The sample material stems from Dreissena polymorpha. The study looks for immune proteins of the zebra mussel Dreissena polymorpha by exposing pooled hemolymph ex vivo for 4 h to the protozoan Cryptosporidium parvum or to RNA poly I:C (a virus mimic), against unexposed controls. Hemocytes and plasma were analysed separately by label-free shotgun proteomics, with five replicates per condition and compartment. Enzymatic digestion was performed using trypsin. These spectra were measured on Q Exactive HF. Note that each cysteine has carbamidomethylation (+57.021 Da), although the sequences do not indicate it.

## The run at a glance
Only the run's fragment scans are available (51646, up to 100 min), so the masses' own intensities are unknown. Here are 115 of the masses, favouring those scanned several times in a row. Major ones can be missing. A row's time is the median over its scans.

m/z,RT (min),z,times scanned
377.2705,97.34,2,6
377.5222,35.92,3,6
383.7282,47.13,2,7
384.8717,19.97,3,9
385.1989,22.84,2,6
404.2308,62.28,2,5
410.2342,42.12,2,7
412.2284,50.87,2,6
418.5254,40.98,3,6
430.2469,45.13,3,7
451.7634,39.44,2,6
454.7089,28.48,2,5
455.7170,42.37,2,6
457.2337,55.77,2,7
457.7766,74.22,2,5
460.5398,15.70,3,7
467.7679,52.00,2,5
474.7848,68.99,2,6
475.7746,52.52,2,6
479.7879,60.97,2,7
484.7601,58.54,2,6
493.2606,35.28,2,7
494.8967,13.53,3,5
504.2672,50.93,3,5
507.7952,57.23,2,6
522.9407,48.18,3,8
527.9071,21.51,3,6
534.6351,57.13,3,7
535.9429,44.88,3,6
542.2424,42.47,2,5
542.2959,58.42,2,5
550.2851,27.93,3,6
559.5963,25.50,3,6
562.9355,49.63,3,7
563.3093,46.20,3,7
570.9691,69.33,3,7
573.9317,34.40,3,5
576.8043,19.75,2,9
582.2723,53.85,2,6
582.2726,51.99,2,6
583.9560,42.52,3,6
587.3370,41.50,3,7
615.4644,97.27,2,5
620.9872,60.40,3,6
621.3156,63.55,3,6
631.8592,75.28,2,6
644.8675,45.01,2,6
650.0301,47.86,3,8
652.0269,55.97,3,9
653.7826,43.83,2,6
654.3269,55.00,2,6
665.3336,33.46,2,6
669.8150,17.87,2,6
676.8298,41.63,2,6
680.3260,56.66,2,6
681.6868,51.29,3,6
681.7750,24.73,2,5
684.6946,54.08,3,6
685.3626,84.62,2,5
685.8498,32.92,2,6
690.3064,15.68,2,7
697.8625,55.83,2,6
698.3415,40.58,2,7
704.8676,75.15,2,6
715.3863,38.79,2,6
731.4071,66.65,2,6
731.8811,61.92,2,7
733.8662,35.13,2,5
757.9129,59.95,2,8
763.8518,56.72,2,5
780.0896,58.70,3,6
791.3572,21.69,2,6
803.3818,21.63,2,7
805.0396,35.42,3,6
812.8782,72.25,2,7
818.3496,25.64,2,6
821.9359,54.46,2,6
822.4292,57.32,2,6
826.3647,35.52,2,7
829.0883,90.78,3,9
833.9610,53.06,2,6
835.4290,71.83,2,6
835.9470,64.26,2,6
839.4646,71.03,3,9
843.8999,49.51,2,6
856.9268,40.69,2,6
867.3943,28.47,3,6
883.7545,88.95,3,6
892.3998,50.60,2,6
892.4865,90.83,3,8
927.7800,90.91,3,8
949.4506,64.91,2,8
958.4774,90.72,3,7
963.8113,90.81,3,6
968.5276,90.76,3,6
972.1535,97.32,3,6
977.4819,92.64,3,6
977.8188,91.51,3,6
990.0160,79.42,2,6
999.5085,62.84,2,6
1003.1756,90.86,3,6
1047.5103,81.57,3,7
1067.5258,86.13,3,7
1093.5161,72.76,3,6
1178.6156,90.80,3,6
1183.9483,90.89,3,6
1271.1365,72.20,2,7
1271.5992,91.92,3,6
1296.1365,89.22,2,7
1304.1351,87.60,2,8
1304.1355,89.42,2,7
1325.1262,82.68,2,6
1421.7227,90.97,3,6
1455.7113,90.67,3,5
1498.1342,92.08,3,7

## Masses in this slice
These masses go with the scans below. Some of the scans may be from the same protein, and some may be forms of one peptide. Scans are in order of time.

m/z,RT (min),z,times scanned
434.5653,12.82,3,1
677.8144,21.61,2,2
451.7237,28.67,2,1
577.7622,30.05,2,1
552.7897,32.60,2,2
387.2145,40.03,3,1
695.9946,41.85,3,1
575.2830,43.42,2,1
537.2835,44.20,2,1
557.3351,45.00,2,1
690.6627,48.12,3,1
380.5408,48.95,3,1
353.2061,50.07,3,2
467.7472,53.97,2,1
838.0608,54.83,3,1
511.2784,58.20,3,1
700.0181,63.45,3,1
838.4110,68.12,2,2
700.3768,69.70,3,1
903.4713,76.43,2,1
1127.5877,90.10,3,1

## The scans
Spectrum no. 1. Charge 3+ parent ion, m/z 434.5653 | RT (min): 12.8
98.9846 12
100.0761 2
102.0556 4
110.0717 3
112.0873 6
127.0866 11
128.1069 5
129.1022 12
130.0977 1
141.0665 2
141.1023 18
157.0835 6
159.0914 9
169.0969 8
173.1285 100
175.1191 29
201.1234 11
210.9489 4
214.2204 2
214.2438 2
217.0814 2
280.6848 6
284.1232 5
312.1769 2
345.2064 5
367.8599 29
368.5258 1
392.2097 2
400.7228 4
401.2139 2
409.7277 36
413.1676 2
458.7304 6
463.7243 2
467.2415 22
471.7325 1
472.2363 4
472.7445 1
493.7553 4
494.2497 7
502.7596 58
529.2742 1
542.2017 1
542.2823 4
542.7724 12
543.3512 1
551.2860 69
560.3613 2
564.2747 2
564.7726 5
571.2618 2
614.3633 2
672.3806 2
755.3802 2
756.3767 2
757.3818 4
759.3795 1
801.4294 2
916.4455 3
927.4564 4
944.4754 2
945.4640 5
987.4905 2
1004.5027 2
Ranking:
1. SLPADEETKRR	99%
Source protein: Sema domain-containing protein (DPMN_115823, A0A9D4QSU3)
Peaks accounted for:
  102.0556 imm. E
  112.0873 imm. R-17
  141.1023 PA-28 internal
  169.0969 PA internal
  173.1285 a2
  175.1191 y1
  201.1234 b2
  280.6848 y4(2+)
  284.1232 PAD internal
  345.2064 y5(2+)
  367.8599 y9(3+)
  400.7228 y6-18(2+)
  401.2139 y6-17(2+)
  409.7277 y6(2+)
  413.1676 PADE internal
  458.7304 y7-17(2+)
  467.2415 y7(2+)
  493.7553 y8-18(2+)
  494.2497 y8-17(2+)
  502.7596 y8(2+)
  542.2823 y9-18(2+)
  542.7724 y9-17(2+)
  551.2860 y9(2+)
  560.3613 y4
  672.3806 y5-17
  916.4455 y7-17
  987.4905 y8-17
  1004.5027 y8

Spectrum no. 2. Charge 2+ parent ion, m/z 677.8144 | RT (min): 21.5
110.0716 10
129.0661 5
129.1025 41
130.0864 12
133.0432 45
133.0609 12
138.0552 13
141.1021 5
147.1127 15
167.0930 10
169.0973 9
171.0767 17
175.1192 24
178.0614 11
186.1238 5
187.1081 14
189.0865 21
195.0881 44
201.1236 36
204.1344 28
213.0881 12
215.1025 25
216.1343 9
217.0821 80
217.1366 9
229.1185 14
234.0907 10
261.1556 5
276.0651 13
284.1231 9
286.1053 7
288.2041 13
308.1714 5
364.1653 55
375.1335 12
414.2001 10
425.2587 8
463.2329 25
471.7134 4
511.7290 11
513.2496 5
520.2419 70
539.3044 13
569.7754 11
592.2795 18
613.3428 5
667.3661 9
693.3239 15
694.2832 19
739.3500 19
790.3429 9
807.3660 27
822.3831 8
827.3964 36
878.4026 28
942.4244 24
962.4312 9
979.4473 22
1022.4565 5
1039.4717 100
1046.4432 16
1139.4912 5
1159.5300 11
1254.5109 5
Ranking:
1. TDVPDCQNHIR	99%
Source protein: Sema domain-containing protein (DPMN_115823, A0A9D4QSU3)
Peaks accounted for:
  110.0716 imm. H
  133.0432 imm. C(cam)
  175.1192 y1
  189.0865 a2
  217.0821 b2
  288.2041 y2
  414.2001 y6(2+)
  425.2587 y3
  471.7134 y7(2+)
  511.7290 y8-17(2+)
  520.2419 y8(2+)
  539.3044 y4
  569.7754 y9(2+)
  667.3661 y5
  827.3964 y6
  942.4244 y7
  1022.4565 y8-17
  1039.4717 y8

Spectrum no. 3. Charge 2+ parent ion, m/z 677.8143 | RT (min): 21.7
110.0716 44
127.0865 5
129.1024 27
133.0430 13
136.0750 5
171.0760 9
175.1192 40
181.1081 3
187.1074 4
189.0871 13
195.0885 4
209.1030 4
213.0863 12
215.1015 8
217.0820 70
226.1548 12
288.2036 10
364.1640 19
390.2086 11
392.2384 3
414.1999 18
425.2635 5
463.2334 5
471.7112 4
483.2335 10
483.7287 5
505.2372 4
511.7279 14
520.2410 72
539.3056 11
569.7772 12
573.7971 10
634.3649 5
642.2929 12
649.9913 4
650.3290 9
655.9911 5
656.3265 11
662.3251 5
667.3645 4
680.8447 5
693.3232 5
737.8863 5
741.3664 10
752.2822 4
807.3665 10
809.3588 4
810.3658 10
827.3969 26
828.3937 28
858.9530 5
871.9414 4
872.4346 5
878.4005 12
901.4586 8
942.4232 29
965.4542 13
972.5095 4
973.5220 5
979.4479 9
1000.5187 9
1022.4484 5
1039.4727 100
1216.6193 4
The same precursor as scan 2 and at about the same time. Shared peaks include scan 2's y5, y6, y6(2+), y7, y7(2+), y8, y8(2+) and y9(2+).
Ranking:
1. TDVPDCQNHIR	99%
Source protein: Sema domain-containing protein (DPMN_115823, A0A9D4QSU3)
Peaks accounted for:
  110.0716 imm. H
  133.0430 imm. C(cam)
  175.1192 y1
  187.1074 DV-28 internal
  189.0871 a2
  213.0863 PD internal
  215.1015 DV internal
  217.0820 b2
  288.2036 y2
  414.1999 y6(2+)
  425.2635 y3
  471.7112 y7(2+)
  511.7279 y8-17(2+)
  520.2410 y8(2+)
  539.3056 y4
  569.7772 y9(2+)
  667.3645 y5
  752.2822 PDCQNH internal
  810.3658 y6-17
  827.3969 y6
  942.4232 y7
  1022.4484 y8-17
  1039.4727 y8

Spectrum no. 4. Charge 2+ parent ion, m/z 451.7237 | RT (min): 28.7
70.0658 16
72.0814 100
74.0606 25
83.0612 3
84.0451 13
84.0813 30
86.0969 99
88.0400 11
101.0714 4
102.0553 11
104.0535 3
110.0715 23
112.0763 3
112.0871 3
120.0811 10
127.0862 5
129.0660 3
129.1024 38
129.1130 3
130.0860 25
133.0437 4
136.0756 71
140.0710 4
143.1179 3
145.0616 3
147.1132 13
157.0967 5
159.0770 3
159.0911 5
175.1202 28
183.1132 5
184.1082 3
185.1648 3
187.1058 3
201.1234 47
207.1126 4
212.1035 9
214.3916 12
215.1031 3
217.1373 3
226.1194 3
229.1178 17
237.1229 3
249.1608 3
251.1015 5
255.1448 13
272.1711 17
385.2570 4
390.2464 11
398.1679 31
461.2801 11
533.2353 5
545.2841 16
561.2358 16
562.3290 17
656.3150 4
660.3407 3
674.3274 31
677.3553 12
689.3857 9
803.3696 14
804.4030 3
Ranking:
1. VEECLPR	99%
Source protein: Uncharacterized protein (DPMN_120487, A0A9D4GJW0)
Peaks accounted for:
  70.0658 imm. P
  72.0814 imm. V
  84.0451 imm. E-18
  86.0969 imm. L/I
  102.0553 imm. E
  112.0871 imm. R-17
  129.1130 imm. R
  133.0437 imm. C(cam)
  175.1202 y1
  201.1234 a2
  229.1178 b2
  255.1448 y2-17
  272.1711 y2
  385.2570 y3
  545.2841 y4
  656.3150 y5-18
  674.3274 y5
  803.3696 y6

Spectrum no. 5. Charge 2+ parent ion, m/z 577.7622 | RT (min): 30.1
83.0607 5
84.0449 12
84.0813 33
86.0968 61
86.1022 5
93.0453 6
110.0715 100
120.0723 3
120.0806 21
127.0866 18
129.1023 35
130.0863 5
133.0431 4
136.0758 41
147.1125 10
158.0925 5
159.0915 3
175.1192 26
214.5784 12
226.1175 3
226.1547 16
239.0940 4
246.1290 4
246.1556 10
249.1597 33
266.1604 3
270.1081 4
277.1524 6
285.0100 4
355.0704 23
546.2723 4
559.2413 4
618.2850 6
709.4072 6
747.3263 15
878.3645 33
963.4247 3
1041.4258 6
Ranking:
1. IYMEENEAR	99%
Source protein: ENPP1-3/EXOG-like endonuclease/phosphodiesterase domain-containing protein (DPMN_104842, A0A9D4HG39)
Peaks accounted for:
  84.0449 imm. E-18
  86.0968 imm. L/I
  136.0758 imm. Y
  158.0925 y1-17
  175.1192 y1
  246.1556 y2
  249.1597 a2
  277.1524 b2
  618.2850 y5
  747.3263 y6
  878.3645 y7
  1041.4258 y8

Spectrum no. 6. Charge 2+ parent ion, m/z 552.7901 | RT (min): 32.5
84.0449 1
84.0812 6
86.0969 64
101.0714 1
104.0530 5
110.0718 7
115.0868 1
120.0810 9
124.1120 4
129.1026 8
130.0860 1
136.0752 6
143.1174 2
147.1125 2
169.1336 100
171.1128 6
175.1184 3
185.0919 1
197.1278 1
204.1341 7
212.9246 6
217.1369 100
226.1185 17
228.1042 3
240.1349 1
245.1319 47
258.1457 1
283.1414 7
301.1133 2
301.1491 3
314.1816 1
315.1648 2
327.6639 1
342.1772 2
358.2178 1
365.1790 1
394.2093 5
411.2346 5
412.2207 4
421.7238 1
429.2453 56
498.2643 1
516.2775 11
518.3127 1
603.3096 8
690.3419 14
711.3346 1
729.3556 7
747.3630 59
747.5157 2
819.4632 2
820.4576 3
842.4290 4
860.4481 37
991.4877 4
Ranking:
1. LMLGSSSPQGK	75%
2. something unlisted	25%
Peaks accounted for:
  84.0449 imm. Q-17
  84.0812 imm. K-17
  86.0969 imm. L/I
  101.0714 imm. Q
  104.0530 imm. M
  129.1026 y1-18
  130.0860 y1-17
  143.1174 LG-28 internal
  147.1125 y1
  171.1128 LG internal
  185.0919 SP internal
  204.1341 y2
  217.1369 a2
  226.1185 PQ internal
  240.1349 LGS-18 internal
  245.1319 b2
  258.1457 LGS internal
  283.1414 PQG internal
  314.1816 y3-18
  315.1648 y3-17
  358.2178 b3
  365.1790 y8-18(2+)
  411.2346 y4-18
  412.2207 y4-17
  421.7238 y9-18(2+)
  429.2453 y4
  498.2643 y5-18
  516.2775 y5
  603.3096 y6
  690.3419 y7
  729.3556 y8-18
  747.3630 y8
  842.4290 y9-18
  860.4481 y9
  991.4877 y10

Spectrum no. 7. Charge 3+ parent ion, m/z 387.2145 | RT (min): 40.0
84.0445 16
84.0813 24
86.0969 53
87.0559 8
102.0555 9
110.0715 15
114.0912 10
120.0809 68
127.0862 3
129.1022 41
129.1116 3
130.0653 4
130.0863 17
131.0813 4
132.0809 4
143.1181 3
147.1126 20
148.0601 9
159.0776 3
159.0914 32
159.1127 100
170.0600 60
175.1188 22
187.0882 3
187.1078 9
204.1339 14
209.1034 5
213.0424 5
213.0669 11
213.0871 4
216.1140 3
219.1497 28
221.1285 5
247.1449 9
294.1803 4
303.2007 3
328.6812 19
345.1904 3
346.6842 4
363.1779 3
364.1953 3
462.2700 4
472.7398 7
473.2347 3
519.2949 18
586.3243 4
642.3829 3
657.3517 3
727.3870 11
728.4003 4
Ranking:
1. SVFVAHGPAFK	99%
Source protein: ENPP1-3/EXOG-like endonuclease/phosphodiesterase domain-containing protein (DPMN_104842, A0A9D4HG39)
Peaks accounted for:
  84.0813 imm. K-17
  110.0715 imm. H
  120.0809 imm. F
  129.1022 y1-18
  130.0863 y1-17
  147.1126 y1
  159.1127 a2
  187.1078 b2
  294.1803 y2
  328.6812 y6(2+)
  363.1779 AHGP internal
  364.1953 y7(2+)
  462.2700 y4
  519.2949 y5
  727.3870 y7

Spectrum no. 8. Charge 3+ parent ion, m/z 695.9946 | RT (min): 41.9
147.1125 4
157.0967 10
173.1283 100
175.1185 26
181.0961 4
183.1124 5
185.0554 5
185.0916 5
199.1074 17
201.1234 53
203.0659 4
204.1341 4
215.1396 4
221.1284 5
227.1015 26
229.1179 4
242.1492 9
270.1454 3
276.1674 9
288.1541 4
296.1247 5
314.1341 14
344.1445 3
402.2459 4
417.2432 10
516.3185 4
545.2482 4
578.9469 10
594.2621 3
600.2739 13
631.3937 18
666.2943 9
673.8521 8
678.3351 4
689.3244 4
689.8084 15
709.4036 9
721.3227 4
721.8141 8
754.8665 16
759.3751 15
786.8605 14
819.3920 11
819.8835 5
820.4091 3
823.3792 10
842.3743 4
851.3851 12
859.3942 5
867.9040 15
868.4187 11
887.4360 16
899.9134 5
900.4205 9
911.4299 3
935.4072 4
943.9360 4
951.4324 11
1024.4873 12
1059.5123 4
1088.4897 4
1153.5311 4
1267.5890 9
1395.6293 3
Ranking:
1. SLSPELQNEHQCM[+15.9949]VLER	99%
Source protein: Fibrinogen C-terminal domain-containing protein (DPMN_007927, A0A9D4MU65)
Peaks accounted for:
  157.0967 SP-28 internal
  173.1283 a2
  175.1185 y1
  183.1124 b2-18
  185.0916 SP internal
  199.1074 PE-28 internal
  201.1234 b2
  227.1015 PE internal
  242.1492 LQ internal
  270.1454 b3-18
  288.1541 b3
  296.1247 SPE-18 internal
  314.1341 SPE internal
  417.2432 y3
  516.3185 y4
  600.2739 y9-18(2+)
  666.2943 y10(2+)
  721.3227 y11-18(2+)
  721.8141 y11-17(2+)
  754.8665 y12-64(2+)
  759.3751 y6-64
  786.8605 y12(2+)
  819.3920 y13-64(2+)
  823.3792 y6
  842.3743 y13-18(2+)
  851.3851 y13(2+)
  887.4360 y7-64
  899.9134 y14(2+)
  900.4205 y14(2+) iso1
  951.4324 y7
  1088.4897 y8
  1153.5311 y9-64
  1267.5890 y10-64

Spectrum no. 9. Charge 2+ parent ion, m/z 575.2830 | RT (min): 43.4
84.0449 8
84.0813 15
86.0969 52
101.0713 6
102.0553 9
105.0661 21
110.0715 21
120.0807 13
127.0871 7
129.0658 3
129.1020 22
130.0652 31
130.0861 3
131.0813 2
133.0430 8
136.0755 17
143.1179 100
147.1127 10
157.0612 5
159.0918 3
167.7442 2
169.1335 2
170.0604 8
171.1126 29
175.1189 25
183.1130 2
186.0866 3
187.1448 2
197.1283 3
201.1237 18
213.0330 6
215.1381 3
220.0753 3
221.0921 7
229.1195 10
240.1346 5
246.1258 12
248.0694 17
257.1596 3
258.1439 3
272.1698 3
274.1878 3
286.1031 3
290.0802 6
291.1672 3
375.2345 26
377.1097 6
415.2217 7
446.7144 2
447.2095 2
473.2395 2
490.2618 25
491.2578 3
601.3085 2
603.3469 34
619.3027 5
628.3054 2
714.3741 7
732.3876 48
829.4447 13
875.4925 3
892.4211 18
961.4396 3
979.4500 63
Ranking:
1. GISCELDTVR	99%
Source protein: Uncharacterized protein (DPMN_143816, A0A9D4GH06)
Peaks accounted for:
  84.0449 imm. E-18
  86.0969 imm. L/I
  102.0553 imm. E
  133.0430 imm. C(cam)
  143.1179 a2
  171.1126 b2
  175.1189 y1
  183.1130 IS-18 internal
  201.1237 IS internal
  220.0753 SC-28 internal
  229.1195 LD internal
  240.1346 b3-18
  248.0694 SC internal
  257.1596 y2-17
  258.1439 b3
  274.1878 y2
  290.0802 CE internal
  375.2345 y3
  377.1097 SCE internal
  446.7144 y7(2+)
  473.2395 y4-17
  490.2618 y4
  603.3469 y5
  714.3741 y6-18
  732.3876 y6
  892.4211 y7
  961.4396 y8-18
  979.4500 y8

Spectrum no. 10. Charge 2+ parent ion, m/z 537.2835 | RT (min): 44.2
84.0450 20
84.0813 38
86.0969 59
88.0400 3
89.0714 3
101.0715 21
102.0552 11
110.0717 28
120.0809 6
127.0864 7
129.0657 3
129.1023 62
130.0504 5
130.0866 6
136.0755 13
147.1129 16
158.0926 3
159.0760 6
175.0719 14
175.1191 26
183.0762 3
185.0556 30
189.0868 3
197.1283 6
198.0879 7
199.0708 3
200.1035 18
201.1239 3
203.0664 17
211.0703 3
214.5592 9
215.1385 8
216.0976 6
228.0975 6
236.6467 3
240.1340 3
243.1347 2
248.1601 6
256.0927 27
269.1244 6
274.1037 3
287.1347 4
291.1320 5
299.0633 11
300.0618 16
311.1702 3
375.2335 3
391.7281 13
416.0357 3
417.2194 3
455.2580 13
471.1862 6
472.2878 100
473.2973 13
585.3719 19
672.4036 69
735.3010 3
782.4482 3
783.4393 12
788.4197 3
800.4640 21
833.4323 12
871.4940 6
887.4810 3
Ranking:
1. DSAQSIPSLR	99%
Source protein: Fibrinogen C-terminal domain-containing protein (DPMN_007927, A0A9D4MU65)
Peaks accounted for:
  84.0450 imm. Q-17
  86.0969 imm. L/I
  88.0400 a1
  101.0715 imm. Q
  158.0926 y1-17
  159.0760 SA internal
  175.0719 a2
  175.1191 y1
  185.0556 b2-18
  198.0879 QS-18 internal
  200.1035 AQ internal
  201.1239 SI internal
  203.0664 b2
  216.0976 QS internal
  256.0927 b3-18
  269.1244 SAQ-18 internal
  274.1037 b3
  287.1347 SAQ internal
  375.2335 y3
  391.7281 y7-18(2+)
  455.2580 y4-17
  471.1862 b5-18
  472.2878 y4
  585.3719 y5
  672.4036 y6
  782.4482 y7-18
  783.4393 y7-17
  800.4640 y7
  871.4940 y8

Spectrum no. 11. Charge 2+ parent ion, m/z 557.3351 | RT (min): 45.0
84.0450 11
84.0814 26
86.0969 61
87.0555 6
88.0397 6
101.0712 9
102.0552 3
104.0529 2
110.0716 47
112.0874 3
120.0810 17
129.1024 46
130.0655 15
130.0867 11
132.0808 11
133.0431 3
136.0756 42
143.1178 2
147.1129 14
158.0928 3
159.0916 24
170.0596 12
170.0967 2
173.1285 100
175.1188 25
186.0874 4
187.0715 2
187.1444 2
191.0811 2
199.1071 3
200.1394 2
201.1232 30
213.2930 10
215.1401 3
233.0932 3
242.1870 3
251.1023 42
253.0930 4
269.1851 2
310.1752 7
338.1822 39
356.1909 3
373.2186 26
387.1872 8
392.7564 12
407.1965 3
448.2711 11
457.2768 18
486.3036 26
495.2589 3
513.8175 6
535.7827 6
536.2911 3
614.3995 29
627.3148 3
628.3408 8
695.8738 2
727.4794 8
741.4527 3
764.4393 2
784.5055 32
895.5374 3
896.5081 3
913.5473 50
Ranking:
1. SIEGLKLPTR	99%
Source protein: Fibrinogen C-terminal domain-containing protein (DPMN_007927, A0A9D4MU65)
Peaks accounted for:
  84.0450 imm. E-18
  84.0814 imm. K-17
  86.0969 imm. L/I
  102.0552 imm. E
  112.0874 imm. R-17
  158.0928 y1-17
  173.1285 a2
  175.1188 y1
  187.0715 EG internal
  199.1071 PT internal
  201.1232 b2
  242.1870 LK internal
  356.1909 y3-17
  373.2186 y3
  387.1872 b4
  392.7564 y7(2+)
  448.2711 y8-18(2+)
  457.2768 y8(2+)
  486.3036 y4
  513.8175 y9(2+)
  614.3995 y5
  727.4794 y6
  741.4527 b7
  784.5055 y7
  895.5374 y8-18
  913.5473 y8

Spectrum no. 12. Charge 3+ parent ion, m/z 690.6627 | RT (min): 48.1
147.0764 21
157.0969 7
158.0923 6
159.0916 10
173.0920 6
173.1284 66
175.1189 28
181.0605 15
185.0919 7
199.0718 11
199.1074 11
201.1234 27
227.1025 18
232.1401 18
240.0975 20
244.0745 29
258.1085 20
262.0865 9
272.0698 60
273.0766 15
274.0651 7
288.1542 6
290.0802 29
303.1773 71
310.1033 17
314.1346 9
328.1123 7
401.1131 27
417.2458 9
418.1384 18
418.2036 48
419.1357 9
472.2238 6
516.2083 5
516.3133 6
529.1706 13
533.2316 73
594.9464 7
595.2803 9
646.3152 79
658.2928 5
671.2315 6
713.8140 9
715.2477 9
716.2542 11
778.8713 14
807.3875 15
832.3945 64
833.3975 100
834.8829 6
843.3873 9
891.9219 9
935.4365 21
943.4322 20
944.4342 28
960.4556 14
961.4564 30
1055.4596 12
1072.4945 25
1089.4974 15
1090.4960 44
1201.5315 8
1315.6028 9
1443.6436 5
Compared with scan 8, the neutral mass is about 16.00 Da lighter. Recurring here: scan 8's b2, b3, y1, y3 and y4. Moved by the same mass, divided by the ion's charge: scan 8's y6 to 807.3875, y7 to 935.4365, y8 to 1072.4945, y10(2+) to 658.2928, y12(2+) to 778.8713.
Ranking:
1. SLSPELQNEHQCMVLER	99%
Source protein: Fibrinogen C-terminal domain-containing protein (DPMN_007927, A0A9D4MU65)
Peaks accounted for:
  158.0923 y1-17
  173.1284 a2
  175.1189 y1
  201.1234 b2
  288.1542 b3
  314.1346 SPE internal
  417.2458 y3
  516.3133 y4
  594.9464 y14(3+)
  595.2803 y14(3+) iso1
  658.2928 y10(2+)
  713.8140 y11-17(2+)
  778.8713 y12(2+)
  807.3875 y6
  834.8829 y13-17(2+)
  843.3873 y13(2+)
  891.9219 y14(2+)
  935.4365 y7
  1055.4596 y8-17
  1072.4945 y8
  1201.5315 y9
  1315.6028 y10
  1443.6436 y11
Looks chimeric with: ECEQWLDDAGR (2+), giving y2 232.1401, b2 290.0802, y3 303.1773, y4 418.2036, y5 533.2316, y6 646.3152, y7 832.3945, y8 960.4556, y9 1089.4974

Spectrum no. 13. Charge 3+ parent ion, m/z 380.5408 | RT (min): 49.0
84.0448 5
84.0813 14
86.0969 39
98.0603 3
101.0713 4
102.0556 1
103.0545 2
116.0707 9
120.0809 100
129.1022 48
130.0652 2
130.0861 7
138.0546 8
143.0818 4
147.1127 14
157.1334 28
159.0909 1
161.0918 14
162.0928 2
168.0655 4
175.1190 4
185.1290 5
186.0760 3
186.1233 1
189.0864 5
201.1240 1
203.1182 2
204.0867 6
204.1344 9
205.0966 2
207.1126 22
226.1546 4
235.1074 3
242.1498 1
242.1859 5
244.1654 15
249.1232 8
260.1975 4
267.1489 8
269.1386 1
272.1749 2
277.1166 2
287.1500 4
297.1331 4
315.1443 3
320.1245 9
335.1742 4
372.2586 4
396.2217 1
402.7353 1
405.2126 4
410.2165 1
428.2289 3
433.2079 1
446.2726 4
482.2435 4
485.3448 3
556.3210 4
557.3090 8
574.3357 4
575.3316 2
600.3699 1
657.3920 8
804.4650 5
Ranking:
1. TSFFGDLKPK	99%
Source protein: VWFC domain-containing protein (DPMN_064741, A0A9D4CCS6)
Peaks accounted for:
  84.0813 imm. K-17
  86.0969 imm. L/I
  120.0809 imm. F
  129.1022 y1-18
  130.0861 y1-17
  147.1127 y1
  161.0918 a2
  189.0864 b2
  205.0966 FG internal
  207.1126 SF-28 internal
  226.1546 y2-18
  235.1074 SF internal
  242.1859 LK internal
  244.1654 y2
  320.1245 FGD internal
  372.2586 y3
  402.7353 y7(2+)
  433.2079 FGDL internal
  485.3448 y4
  600.3699 y5
  657.3920 y6
  804.4650 y7

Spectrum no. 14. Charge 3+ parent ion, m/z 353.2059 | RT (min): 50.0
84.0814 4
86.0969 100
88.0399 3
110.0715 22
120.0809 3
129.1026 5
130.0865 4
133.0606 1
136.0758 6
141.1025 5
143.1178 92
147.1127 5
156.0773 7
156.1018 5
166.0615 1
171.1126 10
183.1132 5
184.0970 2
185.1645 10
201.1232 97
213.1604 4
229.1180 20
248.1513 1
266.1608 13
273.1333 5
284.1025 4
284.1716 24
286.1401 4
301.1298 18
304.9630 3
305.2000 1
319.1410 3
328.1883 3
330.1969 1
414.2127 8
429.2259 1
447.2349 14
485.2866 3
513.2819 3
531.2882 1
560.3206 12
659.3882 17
Ranking:
1. GLDIVIYHK	99%
Source protein: TCTP domain-containing protein (DPMN_139283, A0A9D4G983)
Peaks accounted for:
  84.0814 imm. K-17
  86.0969 imm. L/I
  88.0399 imm. D
  110.0715 imm. H
  129.1026 y1-18
  130.0865 y1-17
  136.0758 imm. Y
  143.1178 a2
  147.1127 y1
  171.1126 b2
  185.1645 IV-28 internal
  201.1232 LD-28 internal
  213.1604 IV internal
  229.1180 LD internal
  266.1608 y2-18
  273.1333 YH-28 internal
  284.1716 y2
  286.1401 b3
  301.1298 YH internal
  328.1883 DIV internal
  330.1969 y5(2+)
  414.2127 IYH internal
  429.2259 y3-18
  447.2349 y3
  513.2819 VIYH internal
  560.3206 y4
  659.3882 y5

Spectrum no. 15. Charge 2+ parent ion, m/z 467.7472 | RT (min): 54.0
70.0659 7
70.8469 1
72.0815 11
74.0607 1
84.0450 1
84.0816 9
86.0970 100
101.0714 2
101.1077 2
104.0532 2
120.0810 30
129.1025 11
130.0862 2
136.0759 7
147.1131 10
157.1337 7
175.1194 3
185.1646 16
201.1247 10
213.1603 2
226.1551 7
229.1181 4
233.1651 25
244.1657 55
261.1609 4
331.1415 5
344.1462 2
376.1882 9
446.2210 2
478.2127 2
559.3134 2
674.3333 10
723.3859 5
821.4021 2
Ranking:
1. LFDISDPK	99%
Source protein: Uncharacterized protein (DPMN_120487, A0A9D4GJW0)
Peaks accounted for:
  70.0659 imm. P
  84.0816 imm. K-17
  86.0970 imm. L/I
  101.1077 imm. K
  120.0810 imm. F
  129.1025 y1-18
  130.0862 y1-17
  147.1131 y1
  201.1247 IS internal
  226.1551 y2-18
  229.1181 DI internal
  233.1651 a2
  244.1657 y2
  261.1609 b2
  376.1882 b3
  446.2210 y4
  559.3134 y5
  674.3333 y6
  821.4021 y7

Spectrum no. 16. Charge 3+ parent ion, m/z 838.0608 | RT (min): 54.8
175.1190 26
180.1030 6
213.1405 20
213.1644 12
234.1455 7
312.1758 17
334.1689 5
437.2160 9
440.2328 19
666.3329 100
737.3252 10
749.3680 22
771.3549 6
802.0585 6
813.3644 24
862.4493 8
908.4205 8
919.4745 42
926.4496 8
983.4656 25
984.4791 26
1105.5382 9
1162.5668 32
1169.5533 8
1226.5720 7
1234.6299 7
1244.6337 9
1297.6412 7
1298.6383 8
Ranking: none found

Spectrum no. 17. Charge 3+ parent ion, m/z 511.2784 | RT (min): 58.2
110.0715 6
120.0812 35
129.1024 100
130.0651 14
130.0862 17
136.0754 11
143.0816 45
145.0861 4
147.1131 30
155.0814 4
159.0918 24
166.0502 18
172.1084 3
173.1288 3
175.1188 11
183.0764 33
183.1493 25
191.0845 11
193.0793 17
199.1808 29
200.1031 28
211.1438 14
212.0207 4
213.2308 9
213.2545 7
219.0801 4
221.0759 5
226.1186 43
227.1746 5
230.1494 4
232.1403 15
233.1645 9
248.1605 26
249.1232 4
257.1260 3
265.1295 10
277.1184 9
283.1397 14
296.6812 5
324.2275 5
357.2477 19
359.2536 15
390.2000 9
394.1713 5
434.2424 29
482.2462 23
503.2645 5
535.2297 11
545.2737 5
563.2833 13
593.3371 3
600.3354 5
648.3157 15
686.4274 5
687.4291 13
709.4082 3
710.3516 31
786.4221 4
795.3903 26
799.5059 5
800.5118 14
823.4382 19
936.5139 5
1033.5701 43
Ranking:
1. AQGNKPILFEWTK	99%
Source protein: Uncharacterized protein (DPMN_120487, A0A9D4GJW0)
Peaks accounted for:
  120.0812 imm. F
  129.1024 y1-18
  130.0862 y1-17
  147.1131 y1
  159.0918 imm. W
  172.1084 a2
  183.0764 b2-17
  200.1031 b2
  230.1494 y2-18
  248.1605 y2
  257.1260 b3
  324.2275 PIL internal
  390.2000 LFE internal
  434.2424 y3
  545.2737 y4-18
  563.2833 y4
  709.4082 b7
  710.3516 y5
  786.4221 PILFEW internal
  823.4382 y6
  936.5139 y7
  1033.5701 y8

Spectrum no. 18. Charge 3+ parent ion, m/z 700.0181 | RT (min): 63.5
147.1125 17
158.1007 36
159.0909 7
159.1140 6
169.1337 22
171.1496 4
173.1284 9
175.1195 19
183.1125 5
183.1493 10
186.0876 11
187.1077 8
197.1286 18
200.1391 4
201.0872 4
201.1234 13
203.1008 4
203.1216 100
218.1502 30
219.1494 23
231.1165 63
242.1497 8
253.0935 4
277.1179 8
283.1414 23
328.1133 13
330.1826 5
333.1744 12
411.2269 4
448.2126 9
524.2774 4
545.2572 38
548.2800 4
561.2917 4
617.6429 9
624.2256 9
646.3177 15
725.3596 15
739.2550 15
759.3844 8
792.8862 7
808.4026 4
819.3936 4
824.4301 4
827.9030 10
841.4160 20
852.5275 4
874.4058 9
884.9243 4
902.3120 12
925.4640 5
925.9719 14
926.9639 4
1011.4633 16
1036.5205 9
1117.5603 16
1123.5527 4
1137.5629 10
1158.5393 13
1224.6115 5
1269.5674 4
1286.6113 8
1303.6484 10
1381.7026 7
Ranking:
1. MVVSPGQLQFHDLTPDDAK	90%
Source protein: Uncharacterized protein (DPMN_120487, A0A9D4GJW0)
Peaks accounted for:
  147.1125 y1
  159.1140 VS-28 internal
  186.0876 GQ internal
  187.1077 VS internal
  200.1391 y2-18
  201.1234 y2-17
  203.1216 a2
  218.1502 y2
  231.1165 b2
  242.1497 QL internal
  253.0935 HD internal
  283.1414 PGQ internal
  328.1133 PDD internal
  330.1826 b3
  333.1744 y3
  448.2126 y4
  524.2774 PGQLQ internal
  545.2572 y5
  759.3844 y7
  792.8862 y14(2+)
  841.4160 y15(2+)
  874.4058 y8
  884.9243 y16(2+)
  925.4640 y17-18(2+)
  1011.4633 y9
  1158.5393 y10
  1224.6115 b11
  1269.5674 y11-17
  1286.6113 y11

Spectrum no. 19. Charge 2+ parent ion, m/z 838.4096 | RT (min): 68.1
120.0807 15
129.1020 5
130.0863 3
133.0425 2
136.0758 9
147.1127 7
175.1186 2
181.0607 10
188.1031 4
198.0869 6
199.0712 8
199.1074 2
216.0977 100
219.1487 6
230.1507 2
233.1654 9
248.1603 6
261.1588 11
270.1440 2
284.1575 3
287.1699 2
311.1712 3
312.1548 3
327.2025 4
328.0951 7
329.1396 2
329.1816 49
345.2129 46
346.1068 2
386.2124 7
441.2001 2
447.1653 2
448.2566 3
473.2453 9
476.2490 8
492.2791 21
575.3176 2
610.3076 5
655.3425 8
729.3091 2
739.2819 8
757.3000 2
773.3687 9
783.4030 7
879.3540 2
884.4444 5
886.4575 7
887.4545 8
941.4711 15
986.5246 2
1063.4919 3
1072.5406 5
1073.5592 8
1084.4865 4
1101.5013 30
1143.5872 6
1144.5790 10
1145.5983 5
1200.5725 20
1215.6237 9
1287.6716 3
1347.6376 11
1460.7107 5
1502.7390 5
Ranking:
1. SQLFVCGTGAYFPTK	99%
Source protein: Sema domain-containing protein (DPMN_115823, A0A9D4QSU3)
Peaks accounted for:
  120.0807 imm. F
  129.1020 y1-18
  130.0863 y1-17
  133.0425 imm. C(cam)
  136.0758 imm. Y
  147.1127 y1
  188.1031 a2
  198.0869 b2-18
  199.0712 b2-17
  199.1074 PT internal
  216.0977 b2
  230.1507 y2-18
  233.1654 LF-28 internal
  248.1603 y2
  261.1588 LF internal
  311.1712 b3-18
  312.1548 b3-17
  327.2025 y3-18
  329.1816 b3
  345.2129 y3
  448.2566 a4
  476.2490 b4
  492.2791 y4
  575.3176 b5
  655.3425 y5
  783.4030 y7
  884.4444 y8
  941.4711 y9
  1101.5013 y10
  1200.5725 y11
  1347.6376 y12
  1460.7107 y13

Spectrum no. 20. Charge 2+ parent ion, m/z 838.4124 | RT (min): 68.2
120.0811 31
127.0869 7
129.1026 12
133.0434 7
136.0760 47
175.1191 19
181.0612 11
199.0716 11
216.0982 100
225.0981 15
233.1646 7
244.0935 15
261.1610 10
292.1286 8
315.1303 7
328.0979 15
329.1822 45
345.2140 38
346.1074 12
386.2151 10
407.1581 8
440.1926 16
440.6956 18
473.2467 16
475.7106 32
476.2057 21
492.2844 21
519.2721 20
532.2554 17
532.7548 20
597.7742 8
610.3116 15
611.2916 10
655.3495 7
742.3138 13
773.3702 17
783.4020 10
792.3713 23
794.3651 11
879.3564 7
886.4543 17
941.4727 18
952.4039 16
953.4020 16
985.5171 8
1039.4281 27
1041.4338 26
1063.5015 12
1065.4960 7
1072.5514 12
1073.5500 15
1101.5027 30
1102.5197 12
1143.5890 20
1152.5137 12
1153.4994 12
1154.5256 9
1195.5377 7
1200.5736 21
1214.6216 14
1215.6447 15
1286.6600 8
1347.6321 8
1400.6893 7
Same precursor as scan 19 and at about the same time. Shared peaks include scan 19's y3, y4, y5, y7, y9, y10, y11 and y12.
Ranking:
1. SQLFVCGTGAYFPTK	99%
Source protein: Sema domain-containing protein (DPMN_115823, A0A9D4QSU3)
Peaks accounted for:
  120.0811 imm. F
  129.1026 y1-18
  133.0434 imm. C(cam)
  136.0760 imm. Y
  199.0716 b2-17
  216.0982 b2
  292.1286 GAY internal
  329.1822 b3
  345.2140 y3
  492.2844 y4
  655.3495 y5
  783.4020 y7
  792.3713 b7
  941.4727 y9
  1101.5027 y10
  1200.5736 y11
  1347.6321 y12

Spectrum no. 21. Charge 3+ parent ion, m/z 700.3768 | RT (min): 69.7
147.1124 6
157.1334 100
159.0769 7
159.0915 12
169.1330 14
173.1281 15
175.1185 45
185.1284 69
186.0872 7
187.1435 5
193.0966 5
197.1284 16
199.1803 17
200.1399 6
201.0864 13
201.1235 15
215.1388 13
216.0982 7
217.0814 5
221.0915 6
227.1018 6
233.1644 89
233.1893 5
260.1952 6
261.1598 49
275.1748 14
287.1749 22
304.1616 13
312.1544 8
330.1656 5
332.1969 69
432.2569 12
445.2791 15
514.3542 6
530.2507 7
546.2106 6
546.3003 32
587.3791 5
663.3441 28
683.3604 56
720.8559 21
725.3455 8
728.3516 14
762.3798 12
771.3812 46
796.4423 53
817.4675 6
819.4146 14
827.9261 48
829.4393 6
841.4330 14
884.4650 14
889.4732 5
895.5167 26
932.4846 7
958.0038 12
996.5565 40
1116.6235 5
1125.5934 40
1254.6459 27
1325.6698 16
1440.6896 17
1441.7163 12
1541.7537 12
Ranking: no peptide assigned

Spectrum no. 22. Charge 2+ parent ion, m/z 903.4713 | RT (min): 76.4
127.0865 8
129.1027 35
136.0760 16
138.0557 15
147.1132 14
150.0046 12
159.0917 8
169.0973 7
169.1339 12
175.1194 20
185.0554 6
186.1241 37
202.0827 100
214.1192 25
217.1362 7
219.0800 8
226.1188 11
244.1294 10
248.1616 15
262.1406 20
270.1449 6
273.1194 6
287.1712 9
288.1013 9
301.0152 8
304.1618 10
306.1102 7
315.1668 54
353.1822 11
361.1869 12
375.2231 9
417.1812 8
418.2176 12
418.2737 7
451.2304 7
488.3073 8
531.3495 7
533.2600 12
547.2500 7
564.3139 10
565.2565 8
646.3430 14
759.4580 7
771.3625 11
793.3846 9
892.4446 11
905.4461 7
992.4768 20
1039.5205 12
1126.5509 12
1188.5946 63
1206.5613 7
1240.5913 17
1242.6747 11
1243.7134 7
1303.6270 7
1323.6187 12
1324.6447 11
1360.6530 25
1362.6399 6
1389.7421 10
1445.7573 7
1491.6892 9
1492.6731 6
Ranking:
1. NVFSQDENIDIIGITK	90%
Source protein: Ribosomal protein L3 (DPMN_024036, A0A9D4LP06)
Peaks accounted for:
  129.1027 y1-18
  147.1132 y1
  186.1241 a2
  214.1192 b2
  248.1616 y2
  361.1869 b3
  418.2737 y4
  531.3495 y5
  759.4580 y7
  1445.7573 y13

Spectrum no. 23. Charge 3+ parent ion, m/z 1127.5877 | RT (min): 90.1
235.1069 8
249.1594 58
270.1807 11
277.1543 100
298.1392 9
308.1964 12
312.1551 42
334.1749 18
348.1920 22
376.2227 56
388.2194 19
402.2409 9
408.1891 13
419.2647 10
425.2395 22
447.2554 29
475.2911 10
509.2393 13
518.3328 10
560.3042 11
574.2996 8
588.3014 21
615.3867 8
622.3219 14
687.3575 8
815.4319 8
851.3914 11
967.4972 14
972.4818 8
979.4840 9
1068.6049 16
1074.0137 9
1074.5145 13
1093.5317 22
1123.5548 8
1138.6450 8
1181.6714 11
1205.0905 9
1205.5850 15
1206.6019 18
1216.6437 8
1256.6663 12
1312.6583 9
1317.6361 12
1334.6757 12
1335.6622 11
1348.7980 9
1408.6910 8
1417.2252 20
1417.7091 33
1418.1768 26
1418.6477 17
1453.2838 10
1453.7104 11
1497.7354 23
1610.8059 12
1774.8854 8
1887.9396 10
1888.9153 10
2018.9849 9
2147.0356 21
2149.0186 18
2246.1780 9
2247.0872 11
Ranking:
1. YLVVAPDVLYVGAMNYLYQLNKNDLTCTK via the M+2 peak	90%
Source protein: Sema domain-containing protein (DPMN_115823, A0A9D4QSU3)
Peaks accounted for:
  249.1594 a2
  270.1807 VVA internal
  277.1543 b2
  312.1551 PDV internal
  376.2227 b3
  408.1891 y3
  425.2395 PDVL internal
  475.2911 b4
  509.2393 y4
  588.3014 PDVLY internal
  622.3219 y5
  851.3914 y7
  979.4840 y8
  1074.0137 y18(2+)
  1074.5145 y18(2+) iso1
  1093.5317 y9
  1123.5548 y19(2+)
  1205.0905 y20(2+)
  1205.5850 y20(2+) iso1
  1206.6019 y10
  1312.6583 b23-18(2+)
  1317.6361 y11-17
  1334.6757 y11
  1408.6910 y24-17(2+)
  1497.7354 y12
  1610.8059 y13
  1887.9396 y15
  2018.9849 y16
  2147.0356 y18

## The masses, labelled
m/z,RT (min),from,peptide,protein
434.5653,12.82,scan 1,SLPADEETKRR,Sema domain-containing protein (A0A9D4QSU3)
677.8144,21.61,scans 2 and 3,TDVPDCQNHIR,Sema domain-containing protein (A0A9D4QSU3)
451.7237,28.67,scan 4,VEECLPR,Uncharacterized protein (A0A9D4GJW0)
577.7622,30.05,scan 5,IYMEENEAR,ENPP1-3/EXOG-like endonuclease/phosphodiesterase domain-containing protein (A0A9D4HG39)
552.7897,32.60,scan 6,LMLGSSSPQGK (uncertain),-
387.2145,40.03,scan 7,SVFVAHGPAFK,ENPP1-3/EXOG-like endonuclease/phosphodiesterase domain-containing protein (A0A9D4HG39)
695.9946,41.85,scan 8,SLSPELQNEHQCM[+15.9949]VLER,Fibrinogen C-terminal domain-containing protein (A0A9D4MU65)
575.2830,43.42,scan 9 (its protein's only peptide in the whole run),GISCELDTVR,Uncharacterized protein (A0A9D4GH06) (rests on one peptide)
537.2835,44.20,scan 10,DSAQSIPSLR,Fibrinogen C-terminal domain-containing protein (A0A9D4MU65)
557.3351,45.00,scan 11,SIEGLKLPTR,Fibrinogen C-terminal domain-containing protein (A0A9D4MU65)
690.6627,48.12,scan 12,SLSPELQNEHQCMVLER,Fibrinogen C-terminal domain-containing protein (A0A9D4MU65)
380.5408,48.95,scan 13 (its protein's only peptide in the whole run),TSFFGDLKPK,VWFC domain-containing protein (A0A9D4CCS6) (rests on one peptide)
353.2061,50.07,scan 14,GLDIVIYHK,TCTP domain-containing protein (A0A9D4G983)
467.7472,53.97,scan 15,LFDISDPK,Uncharacterized protein (A0A9D4GJW0)
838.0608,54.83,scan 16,unassigned,-
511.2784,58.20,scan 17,AQGNKPILFEWTK,Uncharacterized protein (A0A9D4GJW0)
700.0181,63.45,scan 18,MVVSPGQLQFHDLTPDDAK,Uncharacterized protein (A0A9D4GJW0)
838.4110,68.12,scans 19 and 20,SQLFVCGTGAYFPTK,Sema domain-containing protein (A0A9D4QSU3)
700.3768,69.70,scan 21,unassigned,-
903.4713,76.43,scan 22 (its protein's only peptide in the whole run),NVFSQDENIDIIGITK,Ribosomal protein L3 (A0A9D4LP06) (rests on one peptide)
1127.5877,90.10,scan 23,YLVVAPDVLYVGAMNYLYQLNKNDLTCTK via the M+2 peak,Sema domain-containing protein (A0A9D4QSU3)

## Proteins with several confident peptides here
- Scans 1, 2, 3, 19, 20 and 23: 4 peptides of Sema domain-containing protein (DPMN_115823, A0A9D4QSU3). These scans cover residues 115-143, 146-156, 163-173 and 182-196 of its 292 residues.
- Scans 4, 15, 17 and 18: 4 peptides of Uncharacterized protein (DPMN_120487, A0A9D4GJW0). These scans cover residues 57-69, 73-80, 395-413 and 632-638 of its 695 residues.
- Scans 5 and 7: 2 peptides of ENPP1-3/EXOG-like endonuclease/phosphodiesterase domain-containing protein (DPMN_104842, A0A9D4HG39). These scans cover residues 1166-1176 and 2188-2196 of its 2234 residues.
- Scans 8, 10, 11 and 12: 3 peptides of Fibrinogen C-terminal domain-containing protein (DPMN_007927, A0A9D4MU65). These scans cover residues 34-50 and 83-102 of its 390 residues.